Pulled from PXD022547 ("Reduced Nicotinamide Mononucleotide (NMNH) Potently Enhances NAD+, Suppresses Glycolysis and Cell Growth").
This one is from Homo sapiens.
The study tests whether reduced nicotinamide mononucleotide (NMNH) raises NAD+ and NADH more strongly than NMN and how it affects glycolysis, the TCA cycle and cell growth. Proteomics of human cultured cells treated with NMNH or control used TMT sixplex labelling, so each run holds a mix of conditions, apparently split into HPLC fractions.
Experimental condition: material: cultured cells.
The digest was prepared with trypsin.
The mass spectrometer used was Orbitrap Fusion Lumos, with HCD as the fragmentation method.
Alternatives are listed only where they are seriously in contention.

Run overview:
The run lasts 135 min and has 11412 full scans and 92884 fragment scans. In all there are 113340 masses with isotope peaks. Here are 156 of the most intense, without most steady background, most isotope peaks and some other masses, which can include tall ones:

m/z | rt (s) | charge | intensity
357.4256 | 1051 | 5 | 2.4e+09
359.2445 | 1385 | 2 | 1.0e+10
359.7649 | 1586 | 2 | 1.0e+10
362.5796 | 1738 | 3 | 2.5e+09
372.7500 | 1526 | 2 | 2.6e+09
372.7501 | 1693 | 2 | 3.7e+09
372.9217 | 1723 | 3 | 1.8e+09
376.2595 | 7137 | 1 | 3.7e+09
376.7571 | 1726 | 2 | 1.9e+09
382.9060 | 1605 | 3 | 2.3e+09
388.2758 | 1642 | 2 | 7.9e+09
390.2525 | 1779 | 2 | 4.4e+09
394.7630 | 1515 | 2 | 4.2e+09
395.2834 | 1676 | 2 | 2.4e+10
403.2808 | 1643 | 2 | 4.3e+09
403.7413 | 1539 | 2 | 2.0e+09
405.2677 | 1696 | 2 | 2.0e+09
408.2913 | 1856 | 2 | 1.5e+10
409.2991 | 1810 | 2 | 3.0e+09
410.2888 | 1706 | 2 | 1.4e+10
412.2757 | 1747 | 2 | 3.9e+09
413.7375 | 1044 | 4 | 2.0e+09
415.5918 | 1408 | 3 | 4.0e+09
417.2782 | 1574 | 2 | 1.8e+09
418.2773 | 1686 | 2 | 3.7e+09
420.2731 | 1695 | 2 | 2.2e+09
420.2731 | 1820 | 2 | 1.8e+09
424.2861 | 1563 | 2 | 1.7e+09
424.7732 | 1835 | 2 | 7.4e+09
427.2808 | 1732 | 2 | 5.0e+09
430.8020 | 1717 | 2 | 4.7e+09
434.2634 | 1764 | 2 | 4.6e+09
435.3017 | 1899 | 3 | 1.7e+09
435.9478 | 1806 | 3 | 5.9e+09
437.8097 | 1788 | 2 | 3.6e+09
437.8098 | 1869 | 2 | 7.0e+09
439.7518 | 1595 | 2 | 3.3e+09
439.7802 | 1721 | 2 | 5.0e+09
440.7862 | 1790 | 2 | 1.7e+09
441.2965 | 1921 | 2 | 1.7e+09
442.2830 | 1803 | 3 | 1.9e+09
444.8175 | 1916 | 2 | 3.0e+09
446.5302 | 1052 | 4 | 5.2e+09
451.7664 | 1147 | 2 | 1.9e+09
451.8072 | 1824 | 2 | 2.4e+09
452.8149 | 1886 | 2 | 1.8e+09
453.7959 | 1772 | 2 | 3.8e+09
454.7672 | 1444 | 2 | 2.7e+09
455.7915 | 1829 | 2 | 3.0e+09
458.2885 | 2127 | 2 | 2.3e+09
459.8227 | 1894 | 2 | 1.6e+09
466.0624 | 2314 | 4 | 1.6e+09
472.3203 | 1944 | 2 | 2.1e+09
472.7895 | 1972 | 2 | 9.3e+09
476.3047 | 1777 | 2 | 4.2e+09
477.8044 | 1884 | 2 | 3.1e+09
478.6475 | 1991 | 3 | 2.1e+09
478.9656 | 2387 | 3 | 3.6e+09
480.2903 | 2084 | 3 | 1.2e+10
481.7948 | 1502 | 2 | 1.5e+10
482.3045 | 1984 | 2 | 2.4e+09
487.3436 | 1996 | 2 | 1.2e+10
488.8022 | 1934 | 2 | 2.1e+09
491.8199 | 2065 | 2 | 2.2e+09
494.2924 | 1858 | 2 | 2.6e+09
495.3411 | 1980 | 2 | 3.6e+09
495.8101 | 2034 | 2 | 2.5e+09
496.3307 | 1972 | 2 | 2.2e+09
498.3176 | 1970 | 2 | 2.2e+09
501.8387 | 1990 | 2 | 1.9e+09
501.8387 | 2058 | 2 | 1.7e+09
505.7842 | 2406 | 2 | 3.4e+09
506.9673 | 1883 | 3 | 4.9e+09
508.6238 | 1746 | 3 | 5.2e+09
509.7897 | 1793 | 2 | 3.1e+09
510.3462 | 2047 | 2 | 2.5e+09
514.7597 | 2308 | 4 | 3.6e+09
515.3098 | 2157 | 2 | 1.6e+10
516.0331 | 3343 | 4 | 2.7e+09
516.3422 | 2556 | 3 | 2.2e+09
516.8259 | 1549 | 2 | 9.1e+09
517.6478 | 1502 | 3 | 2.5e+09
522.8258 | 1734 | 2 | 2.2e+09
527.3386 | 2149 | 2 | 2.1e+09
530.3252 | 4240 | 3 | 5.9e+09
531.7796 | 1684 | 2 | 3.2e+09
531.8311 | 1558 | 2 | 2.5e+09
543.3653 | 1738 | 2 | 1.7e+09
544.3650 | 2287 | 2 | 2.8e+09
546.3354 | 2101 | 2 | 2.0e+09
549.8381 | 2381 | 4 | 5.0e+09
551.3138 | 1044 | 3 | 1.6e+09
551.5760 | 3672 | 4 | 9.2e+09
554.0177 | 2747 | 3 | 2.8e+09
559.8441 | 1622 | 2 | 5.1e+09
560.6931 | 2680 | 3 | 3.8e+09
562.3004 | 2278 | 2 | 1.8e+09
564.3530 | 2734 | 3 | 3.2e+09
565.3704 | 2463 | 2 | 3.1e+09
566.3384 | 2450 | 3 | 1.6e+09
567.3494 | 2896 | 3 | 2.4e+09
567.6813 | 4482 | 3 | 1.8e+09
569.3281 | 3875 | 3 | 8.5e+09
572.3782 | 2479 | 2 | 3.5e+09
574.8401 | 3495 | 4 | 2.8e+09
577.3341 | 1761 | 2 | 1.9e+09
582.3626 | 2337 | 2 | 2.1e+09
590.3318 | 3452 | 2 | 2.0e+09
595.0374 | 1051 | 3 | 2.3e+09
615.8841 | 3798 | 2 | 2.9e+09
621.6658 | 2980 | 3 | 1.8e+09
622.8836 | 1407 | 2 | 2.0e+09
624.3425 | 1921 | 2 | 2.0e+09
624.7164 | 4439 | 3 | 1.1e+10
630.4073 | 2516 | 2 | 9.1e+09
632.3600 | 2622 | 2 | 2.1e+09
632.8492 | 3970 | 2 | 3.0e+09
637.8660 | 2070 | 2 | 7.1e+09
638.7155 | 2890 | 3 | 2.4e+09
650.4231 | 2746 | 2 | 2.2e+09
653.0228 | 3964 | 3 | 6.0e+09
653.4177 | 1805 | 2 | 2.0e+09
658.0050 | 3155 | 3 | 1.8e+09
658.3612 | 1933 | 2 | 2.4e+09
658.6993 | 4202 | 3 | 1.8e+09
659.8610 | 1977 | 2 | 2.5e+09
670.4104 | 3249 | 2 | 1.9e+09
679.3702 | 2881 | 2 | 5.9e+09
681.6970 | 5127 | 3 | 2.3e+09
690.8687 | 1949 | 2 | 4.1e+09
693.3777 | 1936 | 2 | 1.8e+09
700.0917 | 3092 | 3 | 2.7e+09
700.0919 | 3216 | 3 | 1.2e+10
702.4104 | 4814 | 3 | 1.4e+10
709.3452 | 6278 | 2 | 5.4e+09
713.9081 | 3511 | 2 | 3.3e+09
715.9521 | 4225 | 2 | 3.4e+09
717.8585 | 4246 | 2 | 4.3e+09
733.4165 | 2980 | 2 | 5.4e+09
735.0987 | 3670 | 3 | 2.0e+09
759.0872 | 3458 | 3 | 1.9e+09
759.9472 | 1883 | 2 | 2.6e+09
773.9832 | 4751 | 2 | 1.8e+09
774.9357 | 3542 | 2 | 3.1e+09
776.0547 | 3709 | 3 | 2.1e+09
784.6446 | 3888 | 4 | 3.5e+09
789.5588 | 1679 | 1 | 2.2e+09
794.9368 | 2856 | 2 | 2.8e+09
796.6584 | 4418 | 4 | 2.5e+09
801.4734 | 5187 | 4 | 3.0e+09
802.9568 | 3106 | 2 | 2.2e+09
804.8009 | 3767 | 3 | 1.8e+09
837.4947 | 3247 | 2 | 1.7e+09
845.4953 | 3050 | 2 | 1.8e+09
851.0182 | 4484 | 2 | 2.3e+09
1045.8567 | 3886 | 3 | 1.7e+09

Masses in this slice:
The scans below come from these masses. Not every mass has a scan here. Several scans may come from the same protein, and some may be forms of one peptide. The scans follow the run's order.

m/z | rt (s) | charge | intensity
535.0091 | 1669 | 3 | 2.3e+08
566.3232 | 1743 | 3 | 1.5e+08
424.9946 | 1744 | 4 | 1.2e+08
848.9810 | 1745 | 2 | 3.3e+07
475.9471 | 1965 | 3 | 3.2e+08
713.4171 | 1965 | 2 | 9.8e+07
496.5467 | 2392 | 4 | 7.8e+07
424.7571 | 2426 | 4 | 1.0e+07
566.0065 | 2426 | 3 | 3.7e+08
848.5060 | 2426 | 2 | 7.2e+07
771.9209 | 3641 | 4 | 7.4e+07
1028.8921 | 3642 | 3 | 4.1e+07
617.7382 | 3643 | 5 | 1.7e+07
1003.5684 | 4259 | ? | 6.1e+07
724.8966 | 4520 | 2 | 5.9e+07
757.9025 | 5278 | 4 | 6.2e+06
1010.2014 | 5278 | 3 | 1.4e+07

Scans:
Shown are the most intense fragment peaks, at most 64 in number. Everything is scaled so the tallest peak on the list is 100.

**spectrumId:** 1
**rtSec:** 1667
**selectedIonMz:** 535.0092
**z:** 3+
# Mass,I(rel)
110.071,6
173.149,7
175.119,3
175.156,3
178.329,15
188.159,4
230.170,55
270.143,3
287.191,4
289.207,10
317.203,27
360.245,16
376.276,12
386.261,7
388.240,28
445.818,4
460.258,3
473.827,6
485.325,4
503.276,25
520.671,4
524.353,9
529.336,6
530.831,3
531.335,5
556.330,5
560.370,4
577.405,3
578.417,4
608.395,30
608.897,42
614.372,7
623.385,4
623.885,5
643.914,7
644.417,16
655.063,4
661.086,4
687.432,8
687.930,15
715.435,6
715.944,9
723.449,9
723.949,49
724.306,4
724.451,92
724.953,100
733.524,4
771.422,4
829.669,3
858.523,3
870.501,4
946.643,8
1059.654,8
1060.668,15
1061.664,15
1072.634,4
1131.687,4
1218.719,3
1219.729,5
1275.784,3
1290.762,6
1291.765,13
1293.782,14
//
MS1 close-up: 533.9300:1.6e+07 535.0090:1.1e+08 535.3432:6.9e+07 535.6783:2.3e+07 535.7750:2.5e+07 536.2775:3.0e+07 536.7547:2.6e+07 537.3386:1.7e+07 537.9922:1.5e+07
Ion assignments: y1 (376.276), y5 (946.643), y5++ (473.827), y6++ (524.353), y8++ (608.395), y9++ (643.914), b1 (317.203), b2 (388.240), b4 (556.330), b7 (771.422), b9++ (614.372), a1 (289.207), a2 (360.245), parent-NH3+++ (529.336), int. PAT (270.143), intact tag (230.170), y8++ M+1 (608.897)
Best hit: (+229.16)-SAPATGGVK(+229.16)K(+229.16) (99%)

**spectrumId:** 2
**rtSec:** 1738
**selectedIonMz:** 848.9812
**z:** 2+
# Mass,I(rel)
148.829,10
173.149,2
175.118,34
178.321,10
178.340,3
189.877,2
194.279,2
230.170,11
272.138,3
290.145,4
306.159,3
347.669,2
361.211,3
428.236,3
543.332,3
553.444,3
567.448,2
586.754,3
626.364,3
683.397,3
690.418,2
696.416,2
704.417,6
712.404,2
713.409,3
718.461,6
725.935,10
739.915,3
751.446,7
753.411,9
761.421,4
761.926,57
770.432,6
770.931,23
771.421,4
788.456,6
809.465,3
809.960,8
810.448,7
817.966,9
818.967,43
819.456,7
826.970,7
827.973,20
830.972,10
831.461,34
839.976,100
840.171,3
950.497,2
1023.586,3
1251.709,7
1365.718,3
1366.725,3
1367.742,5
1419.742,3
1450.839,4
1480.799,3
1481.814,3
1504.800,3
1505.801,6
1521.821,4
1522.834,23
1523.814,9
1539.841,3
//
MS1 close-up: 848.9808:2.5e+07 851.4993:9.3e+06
Ion assignments: y1 (175.118), y2 (290.145), b1 (361.211), b2 (718.461), b5 (1023.586), b7 (1251.709), b7++ (626.364), b8++ (704.417), b9 (1522.834), b9++ (761.926), y2-H2O (272.138), y3-H2O (428.236), b9-NH3 (1505.801), b9-NH3++ (753.411), parent-H2O++ (839.976), intact tag (230.170)
Best hit: (+229.16)-MK(+229.16)GTFVERDR (95%)

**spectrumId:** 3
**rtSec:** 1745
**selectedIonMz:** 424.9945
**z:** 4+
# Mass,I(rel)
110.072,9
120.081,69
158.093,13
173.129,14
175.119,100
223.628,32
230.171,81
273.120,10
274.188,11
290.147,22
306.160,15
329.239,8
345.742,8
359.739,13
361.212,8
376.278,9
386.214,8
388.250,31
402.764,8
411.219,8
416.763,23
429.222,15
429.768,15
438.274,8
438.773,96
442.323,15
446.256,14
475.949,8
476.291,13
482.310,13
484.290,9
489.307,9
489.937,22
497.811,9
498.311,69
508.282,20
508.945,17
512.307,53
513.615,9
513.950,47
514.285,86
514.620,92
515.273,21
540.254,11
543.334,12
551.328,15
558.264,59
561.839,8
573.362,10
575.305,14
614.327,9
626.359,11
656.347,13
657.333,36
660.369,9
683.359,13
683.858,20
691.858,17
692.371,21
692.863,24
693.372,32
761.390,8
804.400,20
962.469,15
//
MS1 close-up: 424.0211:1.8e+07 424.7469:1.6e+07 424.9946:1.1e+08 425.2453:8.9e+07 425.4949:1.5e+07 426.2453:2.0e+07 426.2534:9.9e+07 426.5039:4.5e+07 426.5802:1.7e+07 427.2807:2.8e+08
Same neutral mass as scan 2, in a different charge state and at about the same time. The peaks in common include scan 2's b1, b7++, y1 and y2.
Ion assignments: y1 (175.119), y2 (290.147), y3++ (223.628), y6++ (411.219), y9+++ (446.256), b1 (361.212), b2++ (359.739), b3++ (388.250), b4++ (438.773), b5++ (512.307), b6++ (561.839), b7++ (626.359), y1-NH3 (158.093), y2-NH3 (273.120), y3-NH3 (429.222), y4-NH3 (558.264), y5-H2O (656.347), y5-NH3 (657.333), y6-NH3 (804.400), y8-NH3 (962.469), y9-NH3++ (660.369), b4-H2O++ (429.768), imm. F (120.081), intact tag (230.171)
Best hit: (+229.16)-MK(+229.16)GTFVERDR (99%)

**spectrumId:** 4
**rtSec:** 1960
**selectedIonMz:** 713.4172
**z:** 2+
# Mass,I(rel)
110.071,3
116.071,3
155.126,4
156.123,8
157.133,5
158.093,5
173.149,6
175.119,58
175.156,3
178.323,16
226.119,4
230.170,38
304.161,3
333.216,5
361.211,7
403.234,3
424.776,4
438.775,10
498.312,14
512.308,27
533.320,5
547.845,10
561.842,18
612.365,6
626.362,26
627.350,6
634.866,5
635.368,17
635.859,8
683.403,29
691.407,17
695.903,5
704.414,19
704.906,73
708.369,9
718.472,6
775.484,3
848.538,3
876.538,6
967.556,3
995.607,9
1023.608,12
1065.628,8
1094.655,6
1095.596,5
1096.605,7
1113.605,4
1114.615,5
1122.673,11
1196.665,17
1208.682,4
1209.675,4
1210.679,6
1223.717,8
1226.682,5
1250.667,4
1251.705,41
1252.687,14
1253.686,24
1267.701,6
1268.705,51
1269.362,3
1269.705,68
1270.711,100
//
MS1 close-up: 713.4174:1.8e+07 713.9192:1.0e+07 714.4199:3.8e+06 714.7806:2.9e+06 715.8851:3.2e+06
Against scan 2, the neutral mass is about 271.13 Da lighter. The peaks in common include that scan's b1, b2, b5, b7, b7++ and y1.
Ion assignments: y1 (175.119), y2 (304.161), y3 (403.234), y6 (708.369), y7 (1065.628), y7++ (533.320), b1 (361.211), b2 (718.472), b3 (775.484), b4 (876.538), b4++ (438.775), b5 (1023.608), b5++ (512.308), b6 (1122.673), b6++ (561.842), b7 (1251.705), b7++ (626.362), y1-NH3 (158.093), a1 (333.216), a5 (995.607), a7 (1223.717), parent-H2O++ (704.414), parent-NH3++ (704.906), intact tag (230.170)
Best hit: (+229.16)-MK(+229.16)GTFVER (99%)

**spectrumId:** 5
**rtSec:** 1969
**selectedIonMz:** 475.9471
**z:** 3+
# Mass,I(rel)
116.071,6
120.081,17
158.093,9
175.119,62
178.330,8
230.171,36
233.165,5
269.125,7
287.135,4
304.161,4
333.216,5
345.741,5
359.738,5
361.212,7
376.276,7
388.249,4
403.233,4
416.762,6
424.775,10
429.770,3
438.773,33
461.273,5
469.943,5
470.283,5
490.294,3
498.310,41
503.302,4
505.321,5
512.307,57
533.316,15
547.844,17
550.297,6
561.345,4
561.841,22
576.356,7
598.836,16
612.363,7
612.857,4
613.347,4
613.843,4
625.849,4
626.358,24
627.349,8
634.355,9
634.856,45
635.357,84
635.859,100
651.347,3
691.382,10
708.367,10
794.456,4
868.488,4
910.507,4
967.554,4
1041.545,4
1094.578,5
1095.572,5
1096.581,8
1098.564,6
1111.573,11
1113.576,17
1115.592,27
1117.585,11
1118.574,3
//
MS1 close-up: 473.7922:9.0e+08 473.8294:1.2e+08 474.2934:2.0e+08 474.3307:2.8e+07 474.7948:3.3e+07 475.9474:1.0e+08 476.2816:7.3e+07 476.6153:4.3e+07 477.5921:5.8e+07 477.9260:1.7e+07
The same neutral mass as scan 4, at another charge and at about the same time. Shared peaks include that scan's b5++, b6++, b7++, y1, y2, y3, y6 and y7++.
Ion assignments: y1 (175.119), y2 (304.161), y3 (403.233), y4 (550.297), y5 (651.347), y6 (708.367), y7++ (533.316), b1 (361.212), b2++ (359.738), b3++ (388.249), b4++ (438.773), b5++ (512.307), b6++ (561.841), b7++ (626.358), y1-NH3 (158.093), y2-NH3 (287.135), b4-H2O++ (429.770), b5-H2O++ (503.302), a1 (333.216), parent-H2O+++ (469.943), imm. F (120.081), intact tag (230.171)
Best hit: (+229.16)-MK(+229.16)GTFVER (99%)

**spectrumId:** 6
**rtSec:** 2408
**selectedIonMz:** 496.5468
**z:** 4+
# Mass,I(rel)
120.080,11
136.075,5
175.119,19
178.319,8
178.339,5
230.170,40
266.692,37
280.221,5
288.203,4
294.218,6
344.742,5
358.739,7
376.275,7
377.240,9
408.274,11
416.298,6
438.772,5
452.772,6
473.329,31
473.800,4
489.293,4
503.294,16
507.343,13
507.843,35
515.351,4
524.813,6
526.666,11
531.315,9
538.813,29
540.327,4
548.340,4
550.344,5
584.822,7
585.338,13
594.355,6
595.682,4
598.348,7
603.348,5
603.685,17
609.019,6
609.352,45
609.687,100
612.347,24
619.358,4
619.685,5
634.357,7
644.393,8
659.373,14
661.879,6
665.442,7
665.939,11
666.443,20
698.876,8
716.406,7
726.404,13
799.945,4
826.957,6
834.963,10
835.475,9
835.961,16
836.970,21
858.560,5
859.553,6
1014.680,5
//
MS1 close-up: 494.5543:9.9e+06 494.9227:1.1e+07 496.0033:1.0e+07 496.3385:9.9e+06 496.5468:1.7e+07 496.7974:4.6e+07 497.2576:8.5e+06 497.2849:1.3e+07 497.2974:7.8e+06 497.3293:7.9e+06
Ion assignments: y1 (175.119), y2++ (266.692), y7++ (540.327), y9++ (634.357), y10++ (698.876), b1++ (294.218), b2++ (358.739), b4++ (452.772), b5++ (503.294), b6++ (538.813), b7++ (612.347), b8++ (661.879), b9++ (726.404), b10+++ (603.685), y2-NH3 (515.351), y3-NH3 (644.393), y7-H2O++ (531.315), b7-H2O++ (603.348), imm. F (120.080), intact tag (230.170)
Best hit: (+229.16)-K(+229.16)EGMTAFVEK(+229.16)R (99%)

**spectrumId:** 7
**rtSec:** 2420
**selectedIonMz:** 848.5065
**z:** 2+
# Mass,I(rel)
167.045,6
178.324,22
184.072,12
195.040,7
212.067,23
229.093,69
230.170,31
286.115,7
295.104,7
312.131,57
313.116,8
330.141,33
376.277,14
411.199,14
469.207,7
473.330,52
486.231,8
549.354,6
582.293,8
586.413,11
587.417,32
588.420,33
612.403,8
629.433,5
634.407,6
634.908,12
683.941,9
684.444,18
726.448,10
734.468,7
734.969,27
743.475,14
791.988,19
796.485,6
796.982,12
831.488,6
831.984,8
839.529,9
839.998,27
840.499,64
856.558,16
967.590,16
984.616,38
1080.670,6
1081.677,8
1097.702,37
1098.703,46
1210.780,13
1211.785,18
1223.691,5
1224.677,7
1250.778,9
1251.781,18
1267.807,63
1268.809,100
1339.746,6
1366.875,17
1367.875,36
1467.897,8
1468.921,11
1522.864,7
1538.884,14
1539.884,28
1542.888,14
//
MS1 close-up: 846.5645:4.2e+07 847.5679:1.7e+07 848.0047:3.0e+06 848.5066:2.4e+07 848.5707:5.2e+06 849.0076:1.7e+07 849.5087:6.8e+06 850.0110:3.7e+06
Ion assignments: y1 (376.277), y2 (473.330), y3 (629.433), y4 (743.475), y5 (856.558), y6 (984.616), y7 (1097.702), y7++ (549.354), y8 (1210.780), y9 (1267.807), y9++ (634.407), y10 (1366.875), y10++ (683.941), y11++ (734.468), b2 (229.093), b3 (330.141), b5 (486.231), b11 (1223.691), y3-NH3 (612.403), y4-NH3 (726.448), y5-NH3 (839.529), y6-NH3 (967.590), y7-NH3 (1080.670), y9-NH3 (1250.778), b2-NH3 (212.067), b3-H2O (312.131), b3-NH3 (313.116), b4-H2O (411.199), b5-NH3 (469.207), b6-NH3 (582.293), parent-NH3++ (839.998), intact tag (230.170), y7-NH3 M+1 (1081.677), y7 M+1 (1098.703), y8 M+1 (1211.785)
Best hit: NNTVGLIQLNRPK(+229.16) (99%)

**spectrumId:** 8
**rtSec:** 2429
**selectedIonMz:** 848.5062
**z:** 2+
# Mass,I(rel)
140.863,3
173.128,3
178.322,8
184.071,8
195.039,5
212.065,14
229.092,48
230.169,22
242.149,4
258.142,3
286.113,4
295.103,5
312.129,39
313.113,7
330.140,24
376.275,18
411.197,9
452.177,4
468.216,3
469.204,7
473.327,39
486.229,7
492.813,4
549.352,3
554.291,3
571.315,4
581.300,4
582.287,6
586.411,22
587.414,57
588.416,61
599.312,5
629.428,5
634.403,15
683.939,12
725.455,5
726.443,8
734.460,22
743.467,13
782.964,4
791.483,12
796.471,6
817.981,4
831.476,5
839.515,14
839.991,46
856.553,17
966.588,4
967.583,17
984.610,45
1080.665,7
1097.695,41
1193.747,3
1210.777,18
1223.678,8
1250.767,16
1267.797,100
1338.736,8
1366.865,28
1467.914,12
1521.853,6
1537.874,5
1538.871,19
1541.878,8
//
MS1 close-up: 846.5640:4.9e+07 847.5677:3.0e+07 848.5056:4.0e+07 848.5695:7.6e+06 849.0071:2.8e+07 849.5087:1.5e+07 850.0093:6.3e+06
The same precursor as scan 7 and at about the same time. The peaks in common include scan 7's y7, y7++, y8, y9, y9++, y10, y10++ and y11++.
Ion assignments: y1 (376.275), y2 (473.327), y3 (629.428), y4 (743.467), y5 (856.553), y6 (984.610), y6++ (492.813), y7 (1097.695), y7++ (549.352), y8 (1210.777), y9 (1267.797), y9++ (634.403), y10 (1366.865), y10++ (683.939), y11 (1467.914), y11++ (734.460), y12++ (791.483), b2 (229.092), b3 (330.140), b5 (486.229), b6 (599.312), b11 (1223.678), y4-NH3 (726.443), y6-NH3 (967.583), y7-NH3 (1080.665), y8-NH3 (1193.747), y9-NH3 (1250.767), y11-H2O++ (725.455), y12-NH3++ (782.964), b2-NH3 (212.065), b3-H2O (312.129), b3-NH3 (313.113), b4-H2O (411.197), b5-H2O (468.216), b5-NH3 (469.204), b6-H2O (581.300), b6-NH3 (582.287), a6 (571.315), parent-NH3++ (839.991), int. IQ (242.149), int. TVG (258.142), intact tag (230.169)
Best hit: NNTVGLIQLNRPK(+229.16) (99%)

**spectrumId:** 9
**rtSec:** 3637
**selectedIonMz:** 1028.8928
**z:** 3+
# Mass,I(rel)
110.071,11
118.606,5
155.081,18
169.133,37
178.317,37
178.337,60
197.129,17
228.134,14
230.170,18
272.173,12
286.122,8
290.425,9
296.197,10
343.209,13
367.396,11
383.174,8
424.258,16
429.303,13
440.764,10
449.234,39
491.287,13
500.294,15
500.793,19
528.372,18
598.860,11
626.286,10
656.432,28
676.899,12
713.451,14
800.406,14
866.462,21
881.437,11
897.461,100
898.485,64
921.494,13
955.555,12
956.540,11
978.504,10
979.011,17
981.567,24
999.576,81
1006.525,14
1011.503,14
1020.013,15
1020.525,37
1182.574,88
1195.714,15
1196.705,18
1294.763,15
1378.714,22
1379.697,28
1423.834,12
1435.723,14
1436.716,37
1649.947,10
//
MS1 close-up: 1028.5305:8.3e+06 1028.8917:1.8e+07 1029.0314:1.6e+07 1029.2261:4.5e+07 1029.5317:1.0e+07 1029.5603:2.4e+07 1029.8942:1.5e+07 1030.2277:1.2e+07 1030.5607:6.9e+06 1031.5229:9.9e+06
Ion assignments: y2 (272.173), y3 (343.209), y7 (800.406), y8 (897.461), y8++ (449.234), y11 (1182.574), y13 (1378.714), y14 (1435.723), b2 (429.303), b3 (528.372), b4 (656.432), b5 (713.451), b9 (999.576), b9++ (500.294), b11 (1195.714), b12 (1294.763), b16 (1649.947), b8-H2O++ (440.764), b9-H2O (981.567), b9-H2O++ (491.287), int. GP (155.081), int. PV-CO (169.133), int. PV (197.129), int. VQ (228.134), int. PGM (286.122), int. PVV (296.197), int. PGMP (383.174), int. PVVGA (424.258), intact tag (230.170)
Best hit: K(+229.16)AVQGGGATPVVGAVQGPVPGMPPMTQAPR (90%)

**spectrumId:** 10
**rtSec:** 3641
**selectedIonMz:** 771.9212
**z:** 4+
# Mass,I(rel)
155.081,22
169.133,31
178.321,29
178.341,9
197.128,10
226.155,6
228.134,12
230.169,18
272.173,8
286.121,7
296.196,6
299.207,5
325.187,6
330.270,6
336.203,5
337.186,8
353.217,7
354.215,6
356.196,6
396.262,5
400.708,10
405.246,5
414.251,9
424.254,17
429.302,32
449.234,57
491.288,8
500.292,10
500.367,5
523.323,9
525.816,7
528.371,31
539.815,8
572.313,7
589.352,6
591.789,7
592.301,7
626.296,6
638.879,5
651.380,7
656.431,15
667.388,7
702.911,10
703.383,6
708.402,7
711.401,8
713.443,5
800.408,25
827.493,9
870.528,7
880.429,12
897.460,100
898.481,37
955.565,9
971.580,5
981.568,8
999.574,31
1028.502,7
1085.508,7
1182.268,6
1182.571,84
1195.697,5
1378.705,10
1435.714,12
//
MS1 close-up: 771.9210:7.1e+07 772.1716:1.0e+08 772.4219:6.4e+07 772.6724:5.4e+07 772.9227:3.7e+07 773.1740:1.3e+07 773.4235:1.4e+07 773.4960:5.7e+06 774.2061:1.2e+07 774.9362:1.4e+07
Same neutral mass as scan 9, at another charge and at about the same time. Shared peaks include that scan's b11, y2, y7, y8, y8++, y11, y13 and y14.
Ion assignments: y2 (272.173), y5 (572.313), y7 (800.408), y7++ (400.708), y8 (897.460), y8++ (449.234), y9 (1028.502), y10 (1085.508), y11 (1182.571), y11++ (591.789), y13 (1378.705), y14 (1435.714), b2 (429.302), b3 (528.371), b4 (656.431), b5 (713.443), b7 (827.493), b7++ (414.251), b9 (999.574), b9++ (500.292), b11 (1195.697), y8-NH3 (880.429), b7-H2O++ (405.246), b9-H2O (981.568), b9-H2O++ (491.288), b10-H2O++ (539.815), b11-H2O++ (589.352), b12-H2O++ (638.879), b13-H2O++ (667.388), b14-H2O++ (702.911), a1 (330.270), a9 (971.580), int. GP (155.081), int. PV-CO (169.133), int. PV (197.128), int. VQ (228.134), int. PGM (286.121), int. PVV (296.196), int. PVVG (353.217), int. PVVGA (424.254), int. PVVGAV (523.323), int. PPMTQA (626.296), intact tag (230.169)
Best hit: K(+229.16)AVQGGGATPVVGAVQGPVPGMPPMTQAPR (99%)

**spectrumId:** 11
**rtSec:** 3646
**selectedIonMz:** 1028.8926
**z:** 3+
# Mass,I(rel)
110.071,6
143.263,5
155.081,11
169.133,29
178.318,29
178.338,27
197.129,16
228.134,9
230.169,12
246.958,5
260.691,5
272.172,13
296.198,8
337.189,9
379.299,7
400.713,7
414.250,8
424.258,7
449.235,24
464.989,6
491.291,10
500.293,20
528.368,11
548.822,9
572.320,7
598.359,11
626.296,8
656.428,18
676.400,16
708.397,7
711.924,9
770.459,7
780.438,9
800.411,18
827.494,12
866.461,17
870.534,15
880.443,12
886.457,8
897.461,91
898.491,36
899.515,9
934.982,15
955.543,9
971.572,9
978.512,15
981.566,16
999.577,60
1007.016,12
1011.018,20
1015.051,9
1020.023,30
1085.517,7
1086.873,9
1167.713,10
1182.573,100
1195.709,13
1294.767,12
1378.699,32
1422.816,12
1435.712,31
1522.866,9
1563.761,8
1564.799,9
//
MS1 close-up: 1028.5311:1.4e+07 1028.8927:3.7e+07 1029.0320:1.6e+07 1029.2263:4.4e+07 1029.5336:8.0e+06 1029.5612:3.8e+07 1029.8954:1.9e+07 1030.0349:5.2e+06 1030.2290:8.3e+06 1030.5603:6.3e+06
Same neutral mass as scan 10, in a different charge state and at about the same time. Shared peaks include scan 10's y7, y7++, y8, y8++, y10, y11, y13 and y14.
Ion assignments: y2 (272.172), y5 (572.320), y7 (800.411), y7++ (400.713), y8 (897.461), y8++ (449.235), y10 (1085.517), y11 (1182.573), y13 (1378.699), y14 (1435.712), y15 (1563.761), b3 (528.368), b4 (656.428), b6 (770.459), b7 (827.494), b7++ (414.250), b9 (999.577), b9++ (500.293), b10++ (548.822), b11 (1195.709), b11++ (598.359), b12 (1294.767), b13++ (676.400), b14 (1422.816), b14++ (711.924), y8-NH3 (880.443), b9-H2O (981.566), b9-H2O++ (491.291), int. GP (155.081), int. PV-CO (169.133), int. PV (197.129), int. VQ (228.134), int. PVV (296.198), int. PVVGA (424.258), int. PPMTQA (626.296), intact tag (230.169)
Best hit: K(+229.16)AVQGGGATPVVGAVQGPVPGMPPMTQAPR (99%)

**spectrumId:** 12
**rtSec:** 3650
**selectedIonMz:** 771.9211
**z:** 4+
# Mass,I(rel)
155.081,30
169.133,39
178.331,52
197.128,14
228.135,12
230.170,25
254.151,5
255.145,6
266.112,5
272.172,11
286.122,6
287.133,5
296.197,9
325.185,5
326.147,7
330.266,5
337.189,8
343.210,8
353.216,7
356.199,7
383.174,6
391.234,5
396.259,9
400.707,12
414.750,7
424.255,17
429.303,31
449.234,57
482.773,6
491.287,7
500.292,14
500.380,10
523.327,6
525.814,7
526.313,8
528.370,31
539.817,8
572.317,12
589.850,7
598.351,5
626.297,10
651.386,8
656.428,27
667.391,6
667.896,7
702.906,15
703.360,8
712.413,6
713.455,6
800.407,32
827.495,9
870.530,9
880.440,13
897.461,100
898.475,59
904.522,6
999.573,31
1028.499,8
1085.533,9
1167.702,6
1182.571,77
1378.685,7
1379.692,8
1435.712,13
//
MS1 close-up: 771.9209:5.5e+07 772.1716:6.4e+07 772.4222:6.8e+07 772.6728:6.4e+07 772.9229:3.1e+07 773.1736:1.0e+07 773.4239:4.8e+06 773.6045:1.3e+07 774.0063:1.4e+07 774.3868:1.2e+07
Same precursor as scan 10 and at about the same time. Recurring here: that scan's y7, y7++, y8, y8++, y9, y11, y13 and y14.
Ion assignments: y2 (272.172), y3 (343.210), y5 (572.317), y6 (703.360), y7 (800.407), y7++ (400.707), y8 (897.461), y8++ (449.234), y9 (1028.499), y10 (1085.533), y11 (1182.571), y13 (1378.685), y14 (1435.712), b2 (429.303), b3 (528.370), b4 (656.428), b5 (713.455), b7 (827.495), b9 (999.573), b9++ (500.292), b11++ (598.351), y2-NH3 (255.145), y8-NH3 (880.440), b9-H2O++ (491.287), b10-H2O++ (539.817), b11-NH3++ (589.850), b13-H2O++ (667.391), b13-NH3++ (667.896), b14-H2O++ (702.906), a1 (330.266), a3 (500.380), int. GP (155.081), int. PV-CO (169.133), int. PV (197.128), int. VQ (228.135), int. GPV (254.151), int. PGM (286.122), int. GGAT (287.133), int. PVV (296.197), int. PVVG (353.216), int. PGMP (383.174), int. PVVGA (424.255), int. PVVGAV (523.327), int. PPMTQA (626.297), intact tag (230.170), y13 M+1 (1379.692)
Best hit: K(+229.16)AVQGGGATPVVGAVQGPVPGMPPMTQAPR (98%)

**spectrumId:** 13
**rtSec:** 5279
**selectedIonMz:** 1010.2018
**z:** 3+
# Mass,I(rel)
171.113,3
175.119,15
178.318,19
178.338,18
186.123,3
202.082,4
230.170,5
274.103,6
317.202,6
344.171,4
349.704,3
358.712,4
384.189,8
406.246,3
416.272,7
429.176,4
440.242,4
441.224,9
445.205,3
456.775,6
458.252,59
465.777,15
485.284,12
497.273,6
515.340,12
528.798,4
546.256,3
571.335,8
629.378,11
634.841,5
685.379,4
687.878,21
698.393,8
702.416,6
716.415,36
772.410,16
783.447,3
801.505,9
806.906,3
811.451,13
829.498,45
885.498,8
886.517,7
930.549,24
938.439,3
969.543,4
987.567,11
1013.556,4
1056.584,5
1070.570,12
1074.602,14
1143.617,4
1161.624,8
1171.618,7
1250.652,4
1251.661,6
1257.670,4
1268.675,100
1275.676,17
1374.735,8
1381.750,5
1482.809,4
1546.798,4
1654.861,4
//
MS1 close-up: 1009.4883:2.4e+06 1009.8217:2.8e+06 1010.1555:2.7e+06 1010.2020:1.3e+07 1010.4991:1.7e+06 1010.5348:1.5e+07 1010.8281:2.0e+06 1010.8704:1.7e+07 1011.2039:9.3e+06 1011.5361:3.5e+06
Ion assignments: y1 (175.119), y3 (458.252), y4 (571.335), y5 (685.379), y6 (772.410), y7 (885.498), y8 (1013.556), y9 (1070.570), y10 (1171.618), y11 (1268.675), y11++ (634.841), y12 (1381.750), y13 (1482.809), y15 (1654.861), b1 (317.202), b2 (416.272), b3 (515.340), b4 (629.378), b5 (716.415), b6 (829.498), b7 (930.549), b8 (987.567), b9 (1074.602), b10 (1161.624), b11 (1275.676), b12 (1374.735), b14 (1546.798), y2-NH3 (344.171), y3-H2O (440.242), y3-NH3 (441.224), y11-H2O (1250.652), y11-NH3 (1251.661), b5-H2O (698.393), b9-H2O (1056.584), b10-H2O (1143.617), b11-H2O (1257.670), a6 (801.505), int. NS (202.082), int. GDT (274.103), int. PTGQ (384.189), int. PTGQL (497.273), intact tag (230.170)
Best hit: (+229.16)-SVVNSITGSSNVGDTLPTGQLSNIPWR (99%)

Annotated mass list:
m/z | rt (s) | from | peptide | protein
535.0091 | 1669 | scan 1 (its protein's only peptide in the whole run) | (+229.16)-SAPATGGVK(+229.16)K(+229.16) | H3C1 (or a close relative) (rests on one peptide)
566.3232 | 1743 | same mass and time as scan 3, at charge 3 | (+229.16)-MK(+229.16)GTFVERDR | SNRPA
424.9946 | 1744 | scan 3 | (+229.16)-MK(+229.16)GTFVERDR | SNRPA
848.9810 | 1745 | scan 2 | (+229.16)-MK(+229.16)GTFVERDR | SNRPA
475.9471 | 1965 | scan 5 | (+229.16)-MK(+229.16)GTFVER | SNRPA
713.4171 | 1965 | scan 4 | (+229.16)-MK(+229.16)GTFVER | SNRPA
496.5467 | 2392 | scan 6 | (+229.16)-K(+229.16)EGMTAFVEK(+229.16)R | ECHS1
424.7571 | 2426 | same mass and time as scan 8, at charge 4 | NNTVGLIQLNRPK(+229.16) | ECHS1
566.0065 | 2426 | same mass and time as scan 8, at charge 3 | NNTVGLIQLNRPK(+229.16) | ECHS1
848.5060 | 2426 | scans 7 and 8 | NNTVGLIQLNRPK(+229.16) | ECHS1
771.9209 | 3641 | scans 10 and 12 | K(+229.16)AVQGGGATPVVGAVQGPVPGMPPMTQAPR | SNRPA
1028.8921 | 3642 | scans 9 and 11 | K(+229.16)AVQGGGATPVVGAVQGPVPGMPPMTQAPR | SNRPA
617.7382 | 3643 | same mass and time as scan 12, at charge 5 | K(+229.16)AVQGGGATPVVGAVQGPVPGMPPMTQAPR | SNRPA
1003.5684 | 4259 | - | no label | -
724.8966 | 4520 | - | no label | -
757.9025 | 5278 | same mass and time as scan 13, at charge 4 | (+229.16)-SVVNSITGSSNVGDTLPTGQLSNIPWR | AP3M1
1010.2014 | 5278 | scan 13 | (+229.16)-SVVNSITGSSNVGDTLPTGQLSNIPWR | AP3M1

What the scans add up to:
- Scans 2, 3, 4, 5, 9, 10, 11 and 12: 3 peptides of U1 small nuclear ribonucleoprotein A (SNRPA, P09012). These scans cover residues 97-106 and 123-152 of its 282 residues.
- Scans 6, 7 and 8: 2 peptides of Enoyl-CoA hydratase, mitochondrial (ECHS1, P30084). These scans cover residues 44-56 and 273-283 of its 290 residues.